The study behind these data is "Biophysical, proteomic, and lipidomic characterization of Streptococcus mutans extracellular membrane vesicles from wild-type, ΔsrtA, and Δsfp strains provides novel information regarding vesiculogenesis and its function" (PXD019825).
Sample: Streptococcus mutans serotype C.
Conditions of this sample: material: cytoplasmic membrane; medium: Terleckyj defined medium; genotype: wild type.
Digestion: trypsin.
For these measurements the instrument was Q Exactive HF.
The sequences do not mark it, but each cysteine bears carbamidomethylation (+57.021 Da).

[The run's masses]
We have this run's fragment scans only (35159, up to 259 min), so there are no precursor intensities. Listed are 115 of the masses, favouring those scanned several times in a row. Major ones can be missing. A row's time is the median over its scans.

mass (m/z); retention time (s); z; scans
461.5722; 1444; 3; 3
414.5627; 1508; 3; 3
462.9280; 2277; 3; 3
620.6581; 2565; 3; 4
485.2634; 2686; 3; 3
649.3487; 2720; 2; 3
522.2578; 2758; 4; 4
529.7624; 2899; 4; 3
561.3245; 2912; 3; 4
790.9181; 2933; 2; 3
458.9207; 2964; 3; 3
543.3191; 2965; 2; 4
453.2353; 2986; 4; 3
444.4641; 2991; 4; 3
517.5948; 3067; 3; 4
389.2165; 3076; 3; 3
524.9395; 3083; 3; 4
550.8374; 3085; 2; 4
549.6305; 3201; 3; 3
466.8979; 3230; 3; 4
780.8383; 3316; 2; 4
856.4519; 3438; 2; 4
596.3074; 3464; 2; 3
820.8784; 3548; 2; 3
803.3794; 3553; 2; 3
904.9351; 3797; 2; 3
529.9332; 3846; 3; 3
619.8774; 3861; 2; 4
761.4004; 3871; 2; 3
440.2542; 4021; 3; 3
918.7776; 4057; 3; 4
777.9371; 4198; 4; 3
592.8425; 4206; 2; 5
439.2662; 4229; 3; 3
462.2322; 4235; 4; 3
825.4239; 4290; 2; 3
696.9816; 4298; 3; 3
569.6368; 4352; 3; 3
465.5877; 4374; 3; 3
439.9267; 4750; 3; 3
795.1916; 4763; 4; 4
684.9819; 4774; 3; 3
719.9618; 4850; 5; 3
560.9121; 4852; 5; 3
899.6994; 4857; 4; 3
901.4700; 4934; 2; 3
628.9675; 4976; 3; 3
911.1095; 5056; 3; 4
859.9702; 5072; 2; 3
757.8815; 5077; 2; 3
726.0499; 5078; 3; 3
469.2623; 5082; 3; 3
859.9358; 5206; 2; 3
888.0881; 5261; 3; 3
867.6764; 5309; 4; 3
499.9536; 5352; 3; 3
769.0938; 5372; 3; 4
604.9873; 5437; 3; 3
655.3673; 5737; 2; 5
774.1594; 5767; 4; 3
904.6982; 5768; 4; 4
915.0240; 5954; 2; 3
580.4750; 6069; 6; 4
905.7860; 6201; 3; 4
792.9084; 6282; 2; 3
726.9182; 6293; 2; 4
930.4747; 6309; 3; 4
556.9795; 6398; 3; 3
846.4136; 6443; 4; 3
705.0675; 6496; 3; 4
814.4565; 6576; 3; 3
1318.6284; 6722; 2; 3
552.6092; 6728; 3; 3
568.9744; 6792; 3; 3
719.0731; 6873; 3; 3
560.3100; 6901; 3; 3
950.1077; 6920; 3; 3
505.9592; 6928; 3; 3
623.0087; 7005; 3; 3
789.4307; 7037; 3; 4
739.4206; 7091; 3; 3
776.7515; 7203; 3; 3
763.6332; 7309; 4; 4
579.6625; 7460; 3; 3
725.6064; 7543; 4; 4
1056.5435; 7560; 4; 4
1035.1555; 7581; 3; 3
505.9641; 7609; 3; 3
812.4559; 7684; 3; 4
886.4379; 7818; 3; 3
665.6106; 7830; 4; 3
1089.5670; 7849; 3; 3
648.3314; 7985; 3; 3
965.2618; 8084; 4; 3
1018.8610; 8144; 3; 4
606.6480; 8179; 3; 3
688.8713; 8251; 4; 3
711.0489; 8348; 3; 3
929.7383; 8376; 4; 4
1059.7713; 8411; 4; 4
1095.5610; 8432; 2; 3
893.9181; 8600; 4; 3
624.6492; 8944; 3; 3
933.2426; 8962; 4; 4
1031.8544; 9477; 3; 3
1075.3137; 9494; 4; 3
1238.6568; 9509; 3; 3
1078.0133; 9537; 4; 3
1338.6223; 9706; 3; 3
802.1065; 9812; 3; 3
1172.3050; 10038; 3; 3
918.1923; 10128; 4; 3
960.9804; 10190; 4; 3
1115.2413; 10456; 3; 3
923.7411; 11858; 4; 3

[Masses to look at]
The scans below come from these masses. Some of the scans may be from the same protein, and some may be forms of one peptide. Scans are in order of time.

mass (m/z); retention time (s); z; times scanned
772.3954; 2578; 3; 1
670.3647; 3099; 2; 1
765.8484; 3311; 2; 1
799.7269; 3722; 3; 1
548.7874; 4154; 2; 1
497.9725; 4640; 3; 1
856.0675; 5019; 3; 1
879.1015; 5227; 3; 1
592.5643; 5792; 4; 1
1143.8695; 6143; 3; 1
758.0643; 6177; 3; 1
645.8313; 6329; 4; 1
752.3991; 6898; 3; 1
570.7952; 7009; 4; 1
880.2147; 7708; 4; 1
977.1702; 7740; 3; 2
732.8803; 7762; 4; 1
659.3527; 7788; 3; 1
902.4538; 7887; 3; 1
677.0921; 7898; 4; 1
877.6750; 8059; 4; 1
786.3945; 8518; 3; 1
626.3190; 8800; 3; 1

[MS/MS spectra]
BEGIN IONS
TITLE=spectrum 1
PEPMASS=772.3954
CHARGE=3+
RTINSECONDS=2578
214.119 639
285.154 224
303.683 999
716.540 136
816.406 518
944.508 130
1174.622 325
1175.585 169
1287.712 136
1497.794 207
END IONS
Match: GGVAQSGSSSPLITEKPTEDNLK
Reliability: tentative, 60%
Alternative assignments: none
Protein: Beta-glucosidase (bglA, Q9KJ76), if the peptide is right
Interpreted peaks:
816.406	y7
944.508	y8
1497.794	y13
214.119	b3
285.154	b4

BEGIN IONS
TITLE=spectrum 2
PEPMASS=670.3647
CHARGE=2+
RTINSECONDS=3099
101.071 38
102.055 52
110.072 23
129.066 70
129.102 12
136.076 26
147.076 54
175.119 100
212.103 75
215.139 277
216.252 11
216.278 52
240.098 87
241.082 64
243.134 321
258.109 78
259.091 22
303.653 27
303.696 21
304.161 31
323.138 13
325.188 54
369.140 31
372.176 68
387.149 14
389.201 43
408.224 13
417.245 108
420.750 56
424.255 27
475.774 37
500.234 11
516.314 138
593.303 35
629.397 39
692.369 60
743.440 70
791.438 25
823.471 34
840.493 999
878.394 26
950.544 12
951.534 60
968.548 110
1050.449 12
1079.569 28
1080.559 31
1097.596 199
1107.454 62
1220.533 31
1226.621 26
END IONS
Match: LEEQPNIVLER
Reliability: confident, 99%
Alternative assignments: none
Protein: histidine kinase (SMU_928, Q8DUJ9)
Interpreted peaks:
175.119	y1
304.161	y2
417.245	y3
516.314	y4
629.397	y5
743.440	y6
840.493	y7
420.750	y7²⁺
968.548	y8
1097.596	y9
243.134	b2
372.176	b3
500.234	b4
823.471	y7-NH3
950.544	y8-H2O
951.534	y8-NH3
475.774	y8-H2O²⁺
1080.559	y9-NH3
215.139	a2
212.103	internal PN
240.098	internal EQ-H2O
241.082	internal EE-H2O
258.109	internal EQ
259.091	internal EE
325.188	internal PNI
369.140	internal EEQ-H2O
387.149	internal EEQ
424.255	internal PNIV
101.071	imm. Q
102.055	imm. E
Another precursor seems to contribute: HGIEGVVVIGGDGSYHGAMR (3+), giving b6 593.303, b7 692.369, b8 791.438, y8 878.394

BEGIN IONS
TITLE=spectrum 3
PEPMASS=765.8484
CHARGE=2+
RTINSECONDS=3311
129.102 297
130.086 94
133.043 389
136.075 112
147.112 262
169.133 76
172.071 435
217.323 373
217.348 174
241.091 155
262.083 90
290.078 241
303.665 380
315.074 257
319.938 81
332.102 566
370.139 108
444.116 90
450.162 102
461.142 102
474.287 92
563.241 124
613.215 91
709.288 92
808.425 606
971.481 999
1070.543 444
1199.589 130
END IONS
Match: NGCEVYGNYDLVK
Reliability: confident, 99%
Alternative assignments: none
Protein: Urocanate reductase (urdA, Q8DW88)
Interpreted peaks:
147.112	y1
474.287	y4
808.425	y7
971.481	y8
1070.543	y9
1199.589	y10
172.071	b2
332.102	b3
461.142	b4
129.102	y1-H2O
130.086	y1-NH3
315.074	b3-NH3
444.116	b4-NH3
262.083	internal CE-CO
290.078	internal CE
450.162	internal GNYD
133.043	imm. C(cam)
136.075	imm. Y

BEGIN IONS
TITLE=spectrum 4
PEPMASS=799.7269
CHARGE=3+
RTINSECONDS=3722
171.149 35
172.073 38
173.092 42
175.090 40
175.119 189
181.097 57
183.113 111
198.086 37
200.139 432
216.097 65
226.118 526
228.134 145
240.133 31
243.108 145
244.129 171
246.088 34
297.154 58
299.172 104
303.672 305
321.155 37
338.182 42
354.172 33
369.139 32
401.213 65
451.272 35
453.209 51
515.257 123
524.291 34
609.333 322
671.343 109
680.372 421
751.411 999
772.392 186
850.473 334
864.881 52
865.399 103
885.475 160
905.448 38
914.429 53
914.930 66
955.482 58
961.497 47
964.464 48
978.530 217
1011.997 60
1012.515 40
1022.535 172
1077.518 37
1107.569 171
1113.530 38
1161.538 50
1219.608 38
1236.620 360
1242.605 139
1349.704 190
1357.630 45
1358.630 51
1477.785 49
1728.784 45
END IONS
Match: ATAMNTSNEKIEEQVAAGTLYR
Reliability: confident, 99%
Alternative assignments: none
Protein: Urocanate reductase (urdA, Q8DW88)
Interpreted peaks:
175.119	y1
338.182	y2
451.272	y3
609.333	y5
680.372	y6
751.411	y7
850.473	y8
978.530	y9
1107.569	y10
1236.620	y11
1349.704	y12
1477.785	y13
1011.997	y18²⁺
1077.518	y19²⁺
173.092	b2
244.129	b3
1161.538	b11
321.155	y2-NH3
961.497	y9-NH3
1219.608	y11-NH3
226.118	b3-H2O
914.429	b18-H2O²⁺
914.930	b18-NH3²⁺
198.086	internal NT-H2O
216.097	internal NT
246.088	internal MN
299.172	internal QVA
Another precursor seems to contribute: NIGNAVVGANEDGYHLTGVNPER (3+), giving b2 228.134, y3 401.213, y4 515.257, y6 671.343, y7 772.392, y8 885.475, y9 1022.535, y16 1728.784

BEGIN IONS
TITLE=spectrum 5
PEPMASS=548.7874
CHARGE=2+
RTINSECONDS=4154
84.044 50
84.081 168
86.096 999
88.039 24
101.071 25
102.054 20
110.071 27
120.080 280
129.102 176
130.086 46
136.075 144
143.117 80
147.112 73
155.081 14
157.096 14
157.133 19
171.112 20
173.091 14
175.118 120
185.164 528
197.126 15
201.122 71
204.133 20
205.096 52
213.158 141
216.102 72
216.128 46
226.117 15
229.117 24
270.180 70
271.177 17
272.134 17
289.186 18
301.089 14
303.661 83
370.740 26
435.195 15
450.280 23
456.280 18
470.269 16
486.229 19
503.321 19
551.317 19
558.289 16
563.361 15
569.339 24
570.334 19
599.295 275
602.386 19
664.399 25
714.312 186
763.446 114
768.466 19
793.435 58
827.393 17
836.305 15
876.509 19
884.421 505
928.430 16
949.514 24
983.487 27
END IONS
Match: LVGIDFYNR
Reliability: fairly confident, 90%
Alternative assignments: none
Protein: Beta-glucosidase (bglA, Q9KJ76)
Interpreted peaks:
175.118	y1
599.295	y4
714.312	y5
827.393	y6
884.421	y7
983.487	y8
213.158	b2
270.180	b3
272.134	y2-NH3
435.195	y3-NH3
185.164	a2
129.102	internal VG-CO
143.117	internal GI-CO
157.096	internal VG
171.112	internal GI
201.122	internal ID-CO
229.117	internal ID
86.096	imm. L/I
88.039	imm. D
120.080	imm. F
136.075	imm. Y

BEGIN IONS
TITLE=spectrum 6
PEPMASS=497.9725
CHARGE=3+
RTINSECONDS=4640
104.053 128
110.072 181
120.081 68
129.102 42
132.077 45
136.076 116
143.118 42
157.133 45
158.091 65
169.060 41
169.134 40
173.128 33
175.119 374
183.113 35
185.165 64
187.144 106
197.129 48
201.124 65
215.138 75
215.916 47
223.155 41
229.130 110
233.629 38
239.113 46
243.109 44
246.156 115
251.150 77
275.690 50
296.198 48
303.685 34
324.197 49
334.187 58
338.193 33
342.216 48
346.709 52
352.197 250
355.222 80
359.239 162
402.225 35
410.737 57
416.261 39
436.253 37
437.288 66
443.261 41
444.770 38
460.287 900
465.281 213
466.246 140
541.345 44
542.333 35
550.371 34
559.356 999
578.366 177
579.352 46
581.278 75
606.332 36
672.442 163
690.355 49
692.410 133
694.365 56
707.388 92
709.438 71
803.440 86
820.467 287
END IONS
Match: LTHLINQLVTLAR
Reliability: confident, 99%
Alternative assignments: none
Protein: histidine kinase (SMU_928, Q8DUJ9)
Interpreted peaks:
175.119	y1
246.156	y2
359.239	y3
460.287	y4
559.356	y5
672.442	y6
215.138	b2
352.197	b3
465.281	b4
578.366	b5
692.410	b6
346.709	b6²⁺
820.467	b7
410.737	b7²⁺
158.091	y1-NH3
229.130	y2-NH3
342.216	y3-NH3
443.261	y4-NH3
541.345	y5-H2O
542.333	y5-NH3
197.129	b2-H2O
334.187	b3-H2O
338.193	b6-NH3²⁺
803.440	b7-NH3
402.225	b7-NH3²⁺
187.144	a2
437.288	a4
550.371	a5
173.128	internal VT-CO
183.113	internal VT-H2O
201.124	internal VT
223.155	internal HL-CO
239.113	internal TH
243.109	internal NQ
251.150	internal HL
110.072	imm. H

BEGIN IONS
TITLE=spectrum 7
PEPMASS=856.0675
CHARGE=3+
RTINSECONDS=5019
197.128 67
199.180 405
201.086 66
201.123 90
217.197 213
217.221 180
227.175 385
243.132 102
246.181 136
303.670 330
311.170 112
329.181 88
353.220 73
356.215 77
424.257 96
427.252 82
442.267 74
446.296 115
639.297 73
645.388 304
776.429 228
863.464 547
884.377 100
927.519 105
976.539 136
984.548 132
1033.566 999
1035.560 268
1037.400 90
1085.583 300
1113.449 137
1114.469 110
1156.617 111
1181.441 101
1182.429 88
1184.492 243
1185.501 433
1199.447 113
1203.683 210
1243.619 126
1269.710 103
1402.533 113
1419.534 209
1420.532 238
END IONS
Match: EDESHNNQTSGYGIGLSMAQSIVK isolated at M+1
Reliability: fairly confident, 90%
Alternative assignments: none
Protein: histidine kinase (SMU_928, Q8DUJ9)
Interpreted peaks:
246.181	y2
446.296	y4
645.388	y6
776.429	y7
863.464	y8
976.539	y9
1033.566	y10
1203.683	y12
1199.447	b11
1419.534	b13
1037.400	b9-H2O
1181.441	b11-H2O
1182.429	b11-NH3
201.123	internal LS
311.170	internal QSI-H2O
329.181	internal QSI
1420.532	b13 isotope

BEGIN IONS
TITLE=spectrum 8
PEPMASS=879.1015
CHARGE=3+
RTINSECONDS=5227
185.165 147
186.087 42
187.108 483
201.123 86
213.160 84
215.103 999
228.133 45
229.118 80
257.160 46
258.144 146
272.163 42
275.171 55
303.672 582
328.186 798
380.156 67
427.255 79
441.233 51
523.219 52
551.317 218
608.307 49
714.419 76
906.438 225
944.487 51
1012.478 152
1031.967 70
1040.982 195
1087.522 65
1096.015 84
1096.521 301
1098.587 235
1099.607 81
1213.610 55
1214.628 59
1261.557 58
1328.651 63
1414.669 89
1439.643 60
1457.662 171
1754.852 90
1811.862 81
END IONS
Match: DVLVQGPDGPTVEDDYRIDYLQK
Reliability: confident, 99%
Alternative assignments: none
Protein: Beta-glucosidase (bglA, Q9KJ76)
Interpreted peaks:
275.171	y2
551.317	y4
1098.587	y8
1213.610	y9
1328.651	y10
1457.662	y11
1754.852	y14
1811.862	y15
906.438	y15²⁺
1012.478	y17²⁺
1040.982	y18²⁺
215.103	b2
328.186	b3
427.255	b4
257.160	y2-H2O
258.144	y2-NH3
1031.967	y18-H2O²⁺
1096.015	y19-H2O²⁺
1096.521	y19-NH3²⁺
187.108	a2
185.165	internal VL-CO
186.087	internal QG
201.123	internal TV
213.160	internal VL
228.133	internal VQ
229.118	internal VE

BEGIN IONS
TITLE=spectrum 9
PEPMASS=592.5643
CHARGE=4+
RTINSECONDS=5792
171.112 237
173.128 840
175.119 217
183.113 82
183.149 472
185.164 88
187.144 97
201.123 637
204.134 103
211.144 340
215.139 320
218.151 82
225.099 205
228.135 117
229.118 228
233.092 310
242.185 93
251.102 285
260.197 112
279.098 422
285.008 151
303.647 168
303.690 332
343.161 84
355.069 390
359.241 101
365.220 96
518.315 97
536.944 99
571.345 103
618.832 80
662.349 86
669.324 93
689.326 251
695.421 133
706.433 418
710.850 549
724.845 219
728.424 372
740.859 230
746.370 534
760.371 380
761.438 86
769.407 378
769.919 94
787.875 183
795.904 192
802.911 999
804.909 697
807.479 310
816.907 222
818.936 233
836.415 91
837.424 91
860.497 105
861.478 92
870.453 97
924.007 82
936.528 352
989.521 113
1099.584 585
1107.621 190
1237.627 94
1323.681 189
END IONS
Match: YDIEPLVTLSHYETPLHLAR
Reliability: confident, 99%
Alternative assignments: none
Protein: Beta-glucosidase (bglA, Q9KJ76)
Interpreted peaks:
175.119	y1
359.241	y3
706.433	y6
807.479	y7
936.528	y8
1099.584	y9
618.832	y10²⁺
1323.681	y11
662.349	y11²⁺
769.407	y13²⁺
818.936	y14²⁺
924.007	y16²⁺
279.098	b2
251.102	a2

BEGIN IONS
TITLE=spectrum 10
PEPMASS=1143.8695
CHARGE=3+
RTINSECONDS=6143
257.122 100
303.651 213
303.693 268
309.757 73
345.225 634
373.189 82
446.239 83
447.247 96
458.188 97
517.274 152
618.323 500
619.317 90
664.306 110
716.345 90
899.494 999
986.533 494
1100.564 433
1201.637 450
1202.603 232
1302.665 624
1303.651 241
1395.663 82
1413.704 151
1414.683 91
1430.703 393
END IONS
Match: MLQQYNTYWSNIDDNIQTTNSPAITGDGIR
Reliability: fairly confident, 90%
Alternative assignments: none
Protein: Urocanate reductase (urdA, Q8DW88)
Interpreted peaks:
345.225	y3
517.274	y5
618.323	y6
899.494	y9
986.533	y10
1100.564	y11
1201.637	y12
1302.665	y13
1430.703	y14
373.189	b3
664.306	b5
1413.704	y14-NH3
257.122	internal QQ
458.188	internal NIDD

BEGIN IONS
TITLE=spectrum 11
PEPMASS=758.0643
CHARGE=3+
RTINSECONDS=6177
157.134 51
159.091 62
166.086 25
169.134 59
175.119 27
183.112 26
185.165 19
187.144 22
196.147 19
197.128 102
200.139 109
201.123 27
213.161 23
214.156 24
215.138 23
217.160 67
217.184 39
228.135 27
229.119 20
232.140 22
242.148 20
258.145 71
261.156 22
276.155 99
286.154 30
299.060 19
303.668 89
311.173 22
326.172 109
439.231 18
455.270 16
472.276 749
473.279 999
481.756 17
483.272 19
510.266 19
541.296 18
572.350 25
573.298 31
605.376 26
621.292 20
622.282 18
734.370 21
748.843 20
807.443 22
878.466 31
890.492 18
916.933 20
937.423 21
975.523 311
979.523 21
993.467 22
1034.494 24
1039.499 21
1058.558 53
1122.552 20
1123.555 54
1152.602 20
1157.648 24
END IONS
Match: QILDAPGVNAAVM[Oxidation]PGSEFLLGR isolated at M+1
Reliability: fairly confident, 90%
Alternative assignments: none
Protein: Urocanate reductase (urdA, Q8DW88)
Interpreted peaks:
175.119	y1
232.140	y2
605.376	y5
878.466	y8
975.523	y9
1122.552	y10
242.148	b2
541.296	b5
979.523	b10
1058.558	y10-CH4SO
214.156	a2
1123.555	y10 isotope

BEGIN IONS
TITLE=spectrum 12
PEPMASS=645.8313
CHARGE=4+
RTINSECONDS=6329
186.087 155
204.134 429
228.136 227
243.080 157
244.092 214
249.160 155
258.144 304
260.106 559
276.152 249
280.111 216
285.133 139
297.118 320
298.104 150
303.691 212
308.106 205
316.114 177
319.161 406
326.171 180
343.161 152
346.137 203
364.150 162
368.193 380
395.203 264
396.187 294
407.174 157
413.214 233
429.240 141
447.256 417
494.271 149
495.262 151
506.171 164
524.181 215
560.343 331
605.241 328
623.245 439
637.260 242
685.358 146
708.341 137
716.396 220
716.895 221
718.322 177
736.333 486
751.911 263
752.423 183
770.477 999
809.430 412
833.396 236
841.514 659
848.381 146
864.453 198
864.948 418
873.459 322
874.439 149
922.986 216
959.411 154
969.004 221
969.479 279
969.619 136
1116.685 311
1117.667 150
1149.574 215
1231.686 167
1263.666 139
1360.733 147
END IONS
Match: VCFSEIVQDAAEDFKAPIIKDGK
Reliability: confident, 99%
Alternative assignments: none
Protein: histidine kinase (SMU_928, Q8DUJ9)
Interpreted peaks:
204.134	y2
319.161	y3
447.256	y4
560.343	y5
770.477	y7
841.514	y8
969.619	y9
1116.685	y10
1231.686	y11
1360.733	y12
716.396	y13²⁺
751.911	y14²⁺
809.430	y15²⁺
873.459	y16²⁺
922.986	y17²⁺
260.106	b2
407.174	b3
623.245	b5
736.333	b6
429.240	y4-H2O
864.453	y16-H2O²⁺
864.948	y16-NH3²⁺
605.241	b5-H2O
718.322	b6-H2O
708.341	a6
228.136	internal VQ
244.092	internal QD
280.111	internal CF-CO
298.104	internal AED-H2O
308.106	internal CF
316.114	internal AED
343.161	internal VQD
346.137	internal FSE-H2O
364.150	internal FSE
524.181	internal CFSE
716.895	y13²⁺ isotope

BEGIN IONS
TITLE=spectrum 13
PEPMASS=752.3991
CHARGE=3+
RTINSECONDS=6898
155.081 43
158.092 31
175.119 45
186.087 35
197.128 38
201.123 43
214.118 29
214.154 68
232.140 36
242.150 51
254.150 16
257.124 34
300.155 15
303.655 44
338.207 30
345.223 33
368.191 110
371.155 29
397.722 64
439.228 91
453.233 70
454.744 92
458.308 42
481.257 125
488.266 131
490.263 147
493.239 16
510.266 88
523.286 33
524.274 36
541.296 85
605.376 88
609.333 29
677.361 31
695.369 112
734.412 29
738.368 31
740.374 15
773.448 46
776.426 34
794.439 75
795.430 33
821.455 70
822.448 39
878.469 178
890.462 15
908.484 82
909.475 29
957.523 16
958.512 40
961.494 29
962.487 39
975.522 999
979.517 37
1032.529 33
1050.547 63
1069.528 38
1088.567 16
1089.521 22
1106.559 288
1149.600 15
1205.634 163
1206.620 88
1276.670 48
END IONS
Match: QILDAPGVNAAVMPGSEFLLGR
Reliability: confident, 99%
Alternative assignments: none
Protein: Urocanate reductase (urdA, Q8DW88)
Interpreted peaks:
175.119	y1
232.140	y2
345.223	y3
458.308	y4
605.376	y5
734.412	y6
821.455	y7
878.469	y8
975.522	y9
488.266	y9²⁺
1106.559	y10
1205.634	y11
1276.670	y12
242.150	b2
541.296	b5
695.369	b7
794.439	b8
908.484	b9
979.517	b10
1050.547	b11
158.092	y1-NH3
957.523	y9-H2O
338.207	b3-NH3
453.233	b4-NH3
523.286	b5-H2O
524.274	b5-NH3
677.361	b7-H2O
776.426	b8-H2O
890.462	b9-H2O
962.487	b10-NH3
214.154	a2
155.081	internal PG
186.087	internal NA
214.118	internal VN
254.150	internal PGV
257.124	internal NAA
300.155	internal LDA
368.191	internal PGVN
371.155	internal PGSE
439.228	internal PGVNA
510.266	internal PGVNAA

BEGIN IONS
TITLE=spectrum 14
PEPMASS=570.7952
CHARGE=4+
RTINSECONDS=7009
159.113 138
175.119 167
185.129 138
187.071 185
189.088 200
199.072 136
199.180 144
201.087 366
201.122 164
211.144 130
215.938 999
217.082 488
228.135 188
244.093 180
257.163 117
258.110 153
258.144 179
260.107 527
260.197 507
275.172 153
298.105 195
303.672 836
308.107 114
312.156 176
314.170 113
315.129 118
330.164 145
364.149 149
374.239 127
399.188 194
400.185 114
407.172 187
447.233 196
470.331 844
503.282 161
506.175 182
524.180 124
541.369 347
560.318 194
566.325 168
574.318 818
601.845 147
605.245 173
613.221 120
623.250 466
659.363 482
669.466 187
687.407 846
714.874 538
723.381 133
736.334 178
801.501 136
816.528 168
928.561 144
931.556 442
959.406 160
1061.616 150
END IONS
Compared with scan 12, the neutral mass is about 300.14 Da lighter. Shared peaks include scan 12's b2, b3, b5 and b6. Moved by the same mass: that scan's y5 to 260.197 (y2 here), y7 to 470.331 (y4 here), y8 to 541.369 (y5 here), y9 to 669.466 (y6 here), y10 to 816.528 (y7 here).
Match: VCFSEIVQDAAEDFKAPIIK
Reliability: confident, 99%
Alternative assignments: none
Protein: histidine kinase (SMU_928, Q8DUJ9)
Interpreted peaks:
260.197	y2
470.331	y4
541.369	y5
669.466	y6
816.528	y7
931.556	y8
566.325	y10²⁺
601.845	y11²⁺
659.363	y12²⁺
723.381	y13²⁺
260.107	b2
407.172	b3
623.250	b5
736.334	b6
714.874	y13-NH3²⁺
605.245	b5-H2O
258.110	internal DAA
315.129	internal QDA
364.149	internal FSE
524.180	internal CFSE
Another precursor seems to contribute: DTLSVETYLLAEVQK (3+), giving b2 217.082, y2 275.172, b3 330.164, y3 374.239, y4 503.282, y5 574.318, y6 687.407

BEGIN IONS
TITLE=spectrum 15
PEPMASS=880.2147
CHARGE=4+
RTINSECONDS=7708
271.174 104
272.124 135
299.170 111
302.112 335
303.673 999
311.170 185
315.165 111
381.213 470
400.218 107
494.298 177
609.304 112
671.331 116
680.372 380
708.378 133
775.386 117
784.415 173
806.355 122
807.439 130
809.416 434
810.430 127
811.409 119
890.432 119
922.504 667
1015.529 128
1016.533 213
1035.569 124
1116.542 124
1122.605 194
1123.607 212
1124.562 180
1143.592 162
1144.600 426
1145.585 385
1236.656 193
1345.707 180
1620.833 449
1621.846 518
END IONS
Match: ISQADGVIIATPEHNHTIPSSLNSLLEWLSFK
Reliability: fairly confident, 90%
Alternative assignments: none
Protein: Urocanate reductase (urdA, Q8DW88)
Interpreted peaks:
381.213	y3
494.298	y4
680.372	y5
809.416	y6
922.504	y7
1035.569	y8
1122.605	y9
1236.656	y10
1620.833	y14
400.218	b4
671.331	b7
784.415	b8
1124.562	b31³⁺
311.170	b3-H2O
272.124	internal DGV
315.165	internal SLN
1123.607	y9 isotope
1621.846	y14 isotope

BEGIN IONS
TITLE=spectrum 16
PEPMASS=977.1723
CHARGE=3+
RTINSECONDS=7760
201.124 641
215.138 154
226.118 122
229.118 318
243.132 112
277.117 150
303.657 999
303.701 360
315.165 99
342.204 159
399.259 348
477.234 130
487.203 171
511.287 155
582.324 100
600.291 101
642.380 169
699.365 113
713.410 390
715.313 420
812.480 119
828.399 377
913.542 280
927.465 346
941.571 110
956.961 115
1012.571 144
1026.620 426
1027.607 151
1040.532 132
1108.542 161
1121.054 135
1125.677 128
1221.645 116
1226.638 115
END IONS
Match: SLFELVTLLVDNANKYCDDKGTVSVK isolated at M+1
Reliability: tentative, 55%
Alternative assignments: none
Protein: histidine kinase (SMU_928, Q8DUJ9), if the peptide is right
Interpreted peaks:
1108.542	y10
956.961	y17²⁺
1226.638	y22²⁺
201.124	b2
477.234	b4

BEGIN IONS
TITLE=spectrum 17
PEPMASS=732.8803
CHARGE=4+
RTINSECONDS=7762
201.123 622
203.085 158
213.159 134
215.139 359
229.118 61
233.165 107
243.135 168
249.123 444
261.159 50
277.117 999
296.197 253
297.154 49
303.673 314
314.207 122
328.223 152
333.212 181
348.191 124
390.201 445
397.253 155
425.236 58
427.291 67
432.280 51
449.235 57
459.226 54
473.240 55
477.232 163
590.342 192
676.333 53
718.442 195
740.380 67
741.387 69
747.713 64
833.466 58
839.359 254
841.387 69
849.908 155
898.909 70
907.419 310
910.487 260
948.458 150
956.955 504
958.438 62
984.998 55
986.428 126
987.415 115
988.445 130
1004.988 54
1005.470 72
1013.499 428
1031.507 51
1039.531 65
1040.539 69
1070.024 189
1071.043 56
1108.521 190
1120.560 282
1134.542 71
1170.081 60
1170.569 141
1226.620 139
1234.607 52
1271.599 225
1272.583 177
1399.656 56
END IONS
Match: SLFELVTLLVDNANKYCDDKGTVSVK
Reliability: confident, 99%
Alternative assignments: none
Protein: histidine kinase (SMU_928, Q8DUJ9)
Interpreted peaks:
333.212	y3
432.280	y4
590.342	y6
718.442	y7
833.466	y8
1108.521	y10
1271.599	y11
849.908	y15²⁺
907.419	y16²⁺
956.955	y17²⁺
1013.499	y18²⁺
1070.024	y19²⁺
1120.560	y20²⁺
1226.620	y22²⁺
201.123	b2
348.191	b3
477.232	b4
1170.081	b20²⁺
841.387	y15-NH3²⁺
898.909	y16-NH3²⁺
1004.988	y18-NH3²⁺
459.226	b4-H2O
449.235	a4
213.159	internal LV
215.139	internal TL
233.165	internal LF-CO
243.135	internal EL
249.123	internal FE-CO
261.159	internal LF
277.117	internal FE
296.197	internal LVT-H2O
314.207	internal LVT
328.223	internal TLL
390.201	internal LFE
427.291	internal LVTL

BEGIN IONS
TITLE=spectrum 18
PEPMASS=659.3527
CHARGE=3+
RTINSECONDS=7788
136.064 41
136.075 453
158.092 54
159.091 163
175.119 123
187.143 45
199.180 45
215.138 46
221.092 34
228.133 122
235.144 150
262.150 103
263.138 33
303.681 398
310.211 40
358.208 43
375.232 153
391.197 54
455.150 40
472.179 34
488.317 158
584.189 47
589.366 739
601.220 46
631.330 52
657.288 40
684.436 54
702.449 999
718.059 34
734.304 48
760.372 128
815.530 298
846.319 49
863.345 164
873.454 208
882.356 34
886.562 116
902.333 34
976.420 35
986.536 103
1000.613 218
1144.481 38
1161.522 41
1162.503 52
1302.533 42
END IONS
Match: YVQNNDEINAILTILSR
Reliability: confident, 99%
Alternative assignments: none
Protein: histidine kinase (SMU_928, Q8DUJ9)
Interpreted peaks:
175.119	y1
262.150	y2
375.232	y3
488.317	y4
589.366	y5
702.449	y6
815.530	y7
886.562	y8
1000.613	y9
263.138	b2
391.197	b3
734.304	b6
863.345	b7
976.420	b8
1161.522	b10
158.092	y1-NH3
358.208	y3-NH3
684.436	y6-H2O
846.319	b7-NH3
1144.481	b10-NH3
235.144	a2
187.143	internal LT-CO
215.138	internal LT
228.133	internal VQ
472.179	internal QNND
136.075	imm. Y
Another precursor seems to contribute: YGEDDDRVDSIAEWLLEAFHTR (4+), giving b2 221.092, y5 631.330, y6 760.372, y7 873.454, y8 986.536

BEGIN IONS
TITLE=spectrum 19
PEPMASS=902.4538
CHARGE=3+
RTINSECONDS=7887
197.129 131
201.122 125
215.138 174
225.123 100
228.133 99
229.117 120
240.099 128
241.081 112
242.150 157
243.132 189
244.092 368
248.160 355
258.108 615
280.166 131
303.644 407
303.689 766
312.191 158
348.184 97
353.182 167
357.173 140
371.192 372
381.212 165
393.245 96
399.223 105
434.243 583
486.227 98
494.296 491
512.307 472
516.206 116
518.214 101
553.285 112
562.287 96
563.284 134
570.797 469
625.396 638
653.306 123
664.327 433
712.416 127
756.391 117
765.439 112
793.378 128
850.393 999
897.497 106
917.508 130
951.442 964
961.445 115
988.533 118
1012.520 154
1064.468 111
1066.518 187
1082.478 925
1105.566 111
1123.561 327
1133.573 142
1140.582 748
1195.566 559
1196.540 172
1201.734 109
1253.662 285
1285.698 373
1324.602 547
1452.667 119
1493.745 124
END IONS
Match: TPLSIISANNELQELMTGETEWTK
Reliability: confident, 99%
Alternative assignments: none
Protein: histidine kinase (SMU_928, Q8DUJ9)
Interpreted peaks:
248.160	y2
434.243	y3
563.284	y4
664.327	y5
793.378	y6
850.393	y7
951.442	y8
1082.478	y9
1195.566	y10
1324.602	y11
1452.667	y12
312.191	b3
399.223	b4
512.307	b5
625.396	b6
712.416	b7
897.497	b9
1140.582	b11
1253.662	b12
1064.468	y9-H2O
381.212	b4-H2O
494.296	b5-H2O
765.439	b8-H2O
1123.561	b11-NH3
1493.745	b14-NH3
201.122	internal LS
215.138	internal EL-CO
225.123	internal EL-H2O
240.099	internal QE-H2O
242.150	internal LQ
243.132	internal EL
244.092	internal NE
258.108	internal QE
353.182	internal ELQ-H2O
357.173	internal NEL
371.192	internal ELQ

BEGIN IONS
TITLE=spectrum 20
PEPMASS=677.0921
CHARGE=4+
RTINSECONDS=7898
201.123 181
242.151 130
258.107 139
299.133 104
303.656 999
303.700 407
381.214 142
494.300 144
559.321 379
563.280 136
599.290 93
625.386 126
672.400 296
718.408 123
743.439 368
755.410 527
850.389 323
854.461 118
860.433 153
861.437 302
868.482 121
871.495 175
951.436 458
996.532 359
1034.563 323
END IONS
The same neutral mass as scan 19, in a different charge state and at about the same time. Recurring here: that scan's b6, y4, y7 and y8.
Match: TPLSIISANNELQELMTGETEWTK
Reliability: tentative, 60%
Alternative assignments: none
Protein: histidine kinase (SMU_928, Q8DUJ9), if the peptide is right
Interpreted peaks:
563.280	y4
850.389	y7
951.436	y8
599.290	y21⁴⁺
625.386	b6
381.214	b4-H2O
494.300	b5-H2O
Another precursor seems to contribute: LREEINLQYQALGEVVR (3+), giving y5 559.321, y6 672.400, y7 743.439, b6 755.410, b7 868.482, y8 871.495, y9 1034.563

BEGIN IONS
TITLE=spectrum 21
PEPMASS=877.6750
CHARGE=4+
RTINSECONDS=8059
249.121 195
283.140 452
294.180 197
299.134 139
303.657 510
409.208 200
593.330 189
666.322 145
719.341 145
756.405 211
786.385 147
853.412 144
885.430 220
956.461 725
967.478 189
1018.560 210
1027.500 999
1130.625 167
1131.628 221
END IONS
Match: TFPANPGEAHNLSELIQTDEDSIAAEYLADFK isolated at M+1
Reliability: leaning, 80%
Alternative assignments: none
Protein: Urocanate reductase (urdA, Q8DW88), if the peptide is right
Interpreted peaks:
294.180	y2
409.208	y3
593.330	y5
756.405	y6
885.430	y7
956.461	y8
1027.500	y9
249.121	b2
283.140	internal PAN

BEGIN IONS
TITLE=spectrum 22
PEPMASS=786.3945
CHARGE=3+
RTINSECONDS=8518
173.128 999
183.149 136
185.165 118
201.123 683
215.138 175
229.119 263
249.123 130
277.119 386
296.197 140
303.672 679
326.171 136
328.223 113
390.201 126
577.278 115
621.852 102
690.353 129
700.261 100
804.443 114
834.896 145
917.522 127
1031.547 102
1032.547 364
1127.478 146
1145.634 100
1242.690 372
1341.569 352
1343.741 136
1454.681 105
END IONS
Against scan 17, this peptide measures about 571.33 Da lighter. Shared peaks include scan 17's b2. Shifted by that mass, divided by the ion's charge: scan 17's y11 to 700.261 (y5 here), y20²⁺ to 834.896 (y14²⁺ here).
Match: SLFELVTLLVDNANKYCDDK
Reliability: fairly confident, 90%
Alternative assignments: none
Protein: histidine kinase (SMU_928, Q8DUJ9)
Interpreted peaks:
700.261	y5
1127.478	y9
1341.569	y11
834.896	y14²⁺
201.123	b2
173.128	a2
328.223	internal TLL
390.201	internal LFE

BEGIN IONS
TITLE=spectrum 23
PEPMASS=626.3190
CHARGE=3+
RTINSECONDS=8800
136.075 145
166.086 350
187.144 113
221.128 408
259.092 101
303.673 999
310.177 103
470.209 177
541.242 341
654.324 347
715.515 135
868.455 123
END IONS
Match: TFLEEEFLTLLACYK
Reliability: fairly confident, 90%
Alternative assignments: none
Protein: TetR/AcrR family transcriptional regulator (IGS65_005005, A0AAX1K0Y2)
Interpreted peaks:
310.177	y2
470.209	y3
541.242	y4
654.324	y5
868.455	y7
221.128	a2
259.092	internal EE
136.075	imm. Y

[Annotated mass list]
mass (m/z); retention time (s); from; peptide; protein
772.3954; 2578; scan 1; GGVAQSGSSSPLITEKPTEDNLK (uncertain); bglA, if the peptide is right
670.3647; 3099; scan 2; LEEQPNIVLER; histidine kinase (Q8DUJ9)
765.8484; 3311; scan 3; NGCEVYGNYDLVK; urdA
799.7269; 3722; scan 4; ATAMNTSNEKIEEQVAAGTLYR; urdA
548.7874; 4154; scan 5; LVGIDFYNR; bglA
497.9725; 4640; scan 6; LTHLINQLVTLAR; histidine kinase (Q8DUJ9)
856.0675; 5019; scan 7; EDESHNNQTSGYGIGLSMAQSIVK isolated at M+1; histidine kinase (Q8DUJ9)
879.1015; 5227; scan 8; DVLVQGPDGPTVEDDYRIDYLQK; bglA
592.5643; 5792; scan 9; YDIEPLVTLSHYETPLHLAR; bglA
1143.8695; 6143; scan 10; MLQQYNTYWSNIDDNIQTTNSPAITGDGIR; urdA
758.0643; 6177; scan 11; QILDAPGVNAAVM[Oxidation]PGSEFLLGR isolated at M+1; urdA
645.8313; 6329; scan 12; VCFSEIVQDAAEDFKAPIIKDGK; histidine kinase (Q8DUJ9)
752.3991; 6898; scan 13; QILDAPGVNAAVMPGSEFLLGR; urdA
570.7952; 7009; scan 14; VCFSEIVQDAAEDFKAPIIK; histidine kinase (Q8DUJ9)
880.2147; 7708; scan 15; ISQADGVIIATPEHNHTIPSSLNSLLEWLSFK; urdA
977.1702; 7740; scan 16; SLFELVTLLVDNANKYCDDKGTVSVK isolated at M+1 (uncertain); histidine kinase (Q8DUJ9), if the peptide is right
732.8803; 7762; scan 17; SLFELVTLLVDNANKYCDDKGTVSVK; histidine kinase (Q8DUJ9)
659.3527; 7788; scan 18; YVQNNDEINAILTILSR; histidine kinase (Q8DUJ9)
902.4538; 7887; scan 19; TPLSIISANNELQELMTGETEWTK; histidine kinase (Q8DUJ9)
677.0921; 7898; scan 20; TPLSIISANNELQELMTGETEWTK (uncertain); histidine kinase (Q8DUJ9), if the peptide is right
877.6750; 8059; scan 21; TFPANPGEAHNLSELIQTDEDSIAAEYLADFK isolated at M+1 (uncertain); urdA, if the peptide is right
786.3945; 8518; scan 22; SLFELVTLLVDNANKYCDDK; histidine kinase (Q8DUJ9)
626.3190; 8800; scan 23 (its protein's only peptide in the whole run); TFLEEEFLTLLACYK; TetR/AcrR family transcriptional regulator (A0AAX1K0Y2) (rests on one peptide)

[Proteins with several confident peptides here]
- Scans 2, 6, 7, 12, 14, 17, 18, 19 and 22: 9 peptides of histidine kinase (SMU_928, Q8DUJ9). These scans cover residues 35-51, 211-234, 243-289, 307-332 and 368-391 of its 412 residues. Scans 16 and 20 may belong here too.
- Scans 3, 4, 10, 11, 13 and 15: 5 peptides of Urocanate reductase (urdA, Q8DW88). These scans cover residues 63-94, 124-145, 424-436, 547-576 and 656-677 of its 803 residues. Scan 21 may belong here too.
- Scans 5, 8 and 9: 3 peptides of Beta-glucosidase (bglA, Q9KJ76). These scans cover residues 64-72, 124-143 and 380-402 of its 479 residues. Scan 1 may belong here too.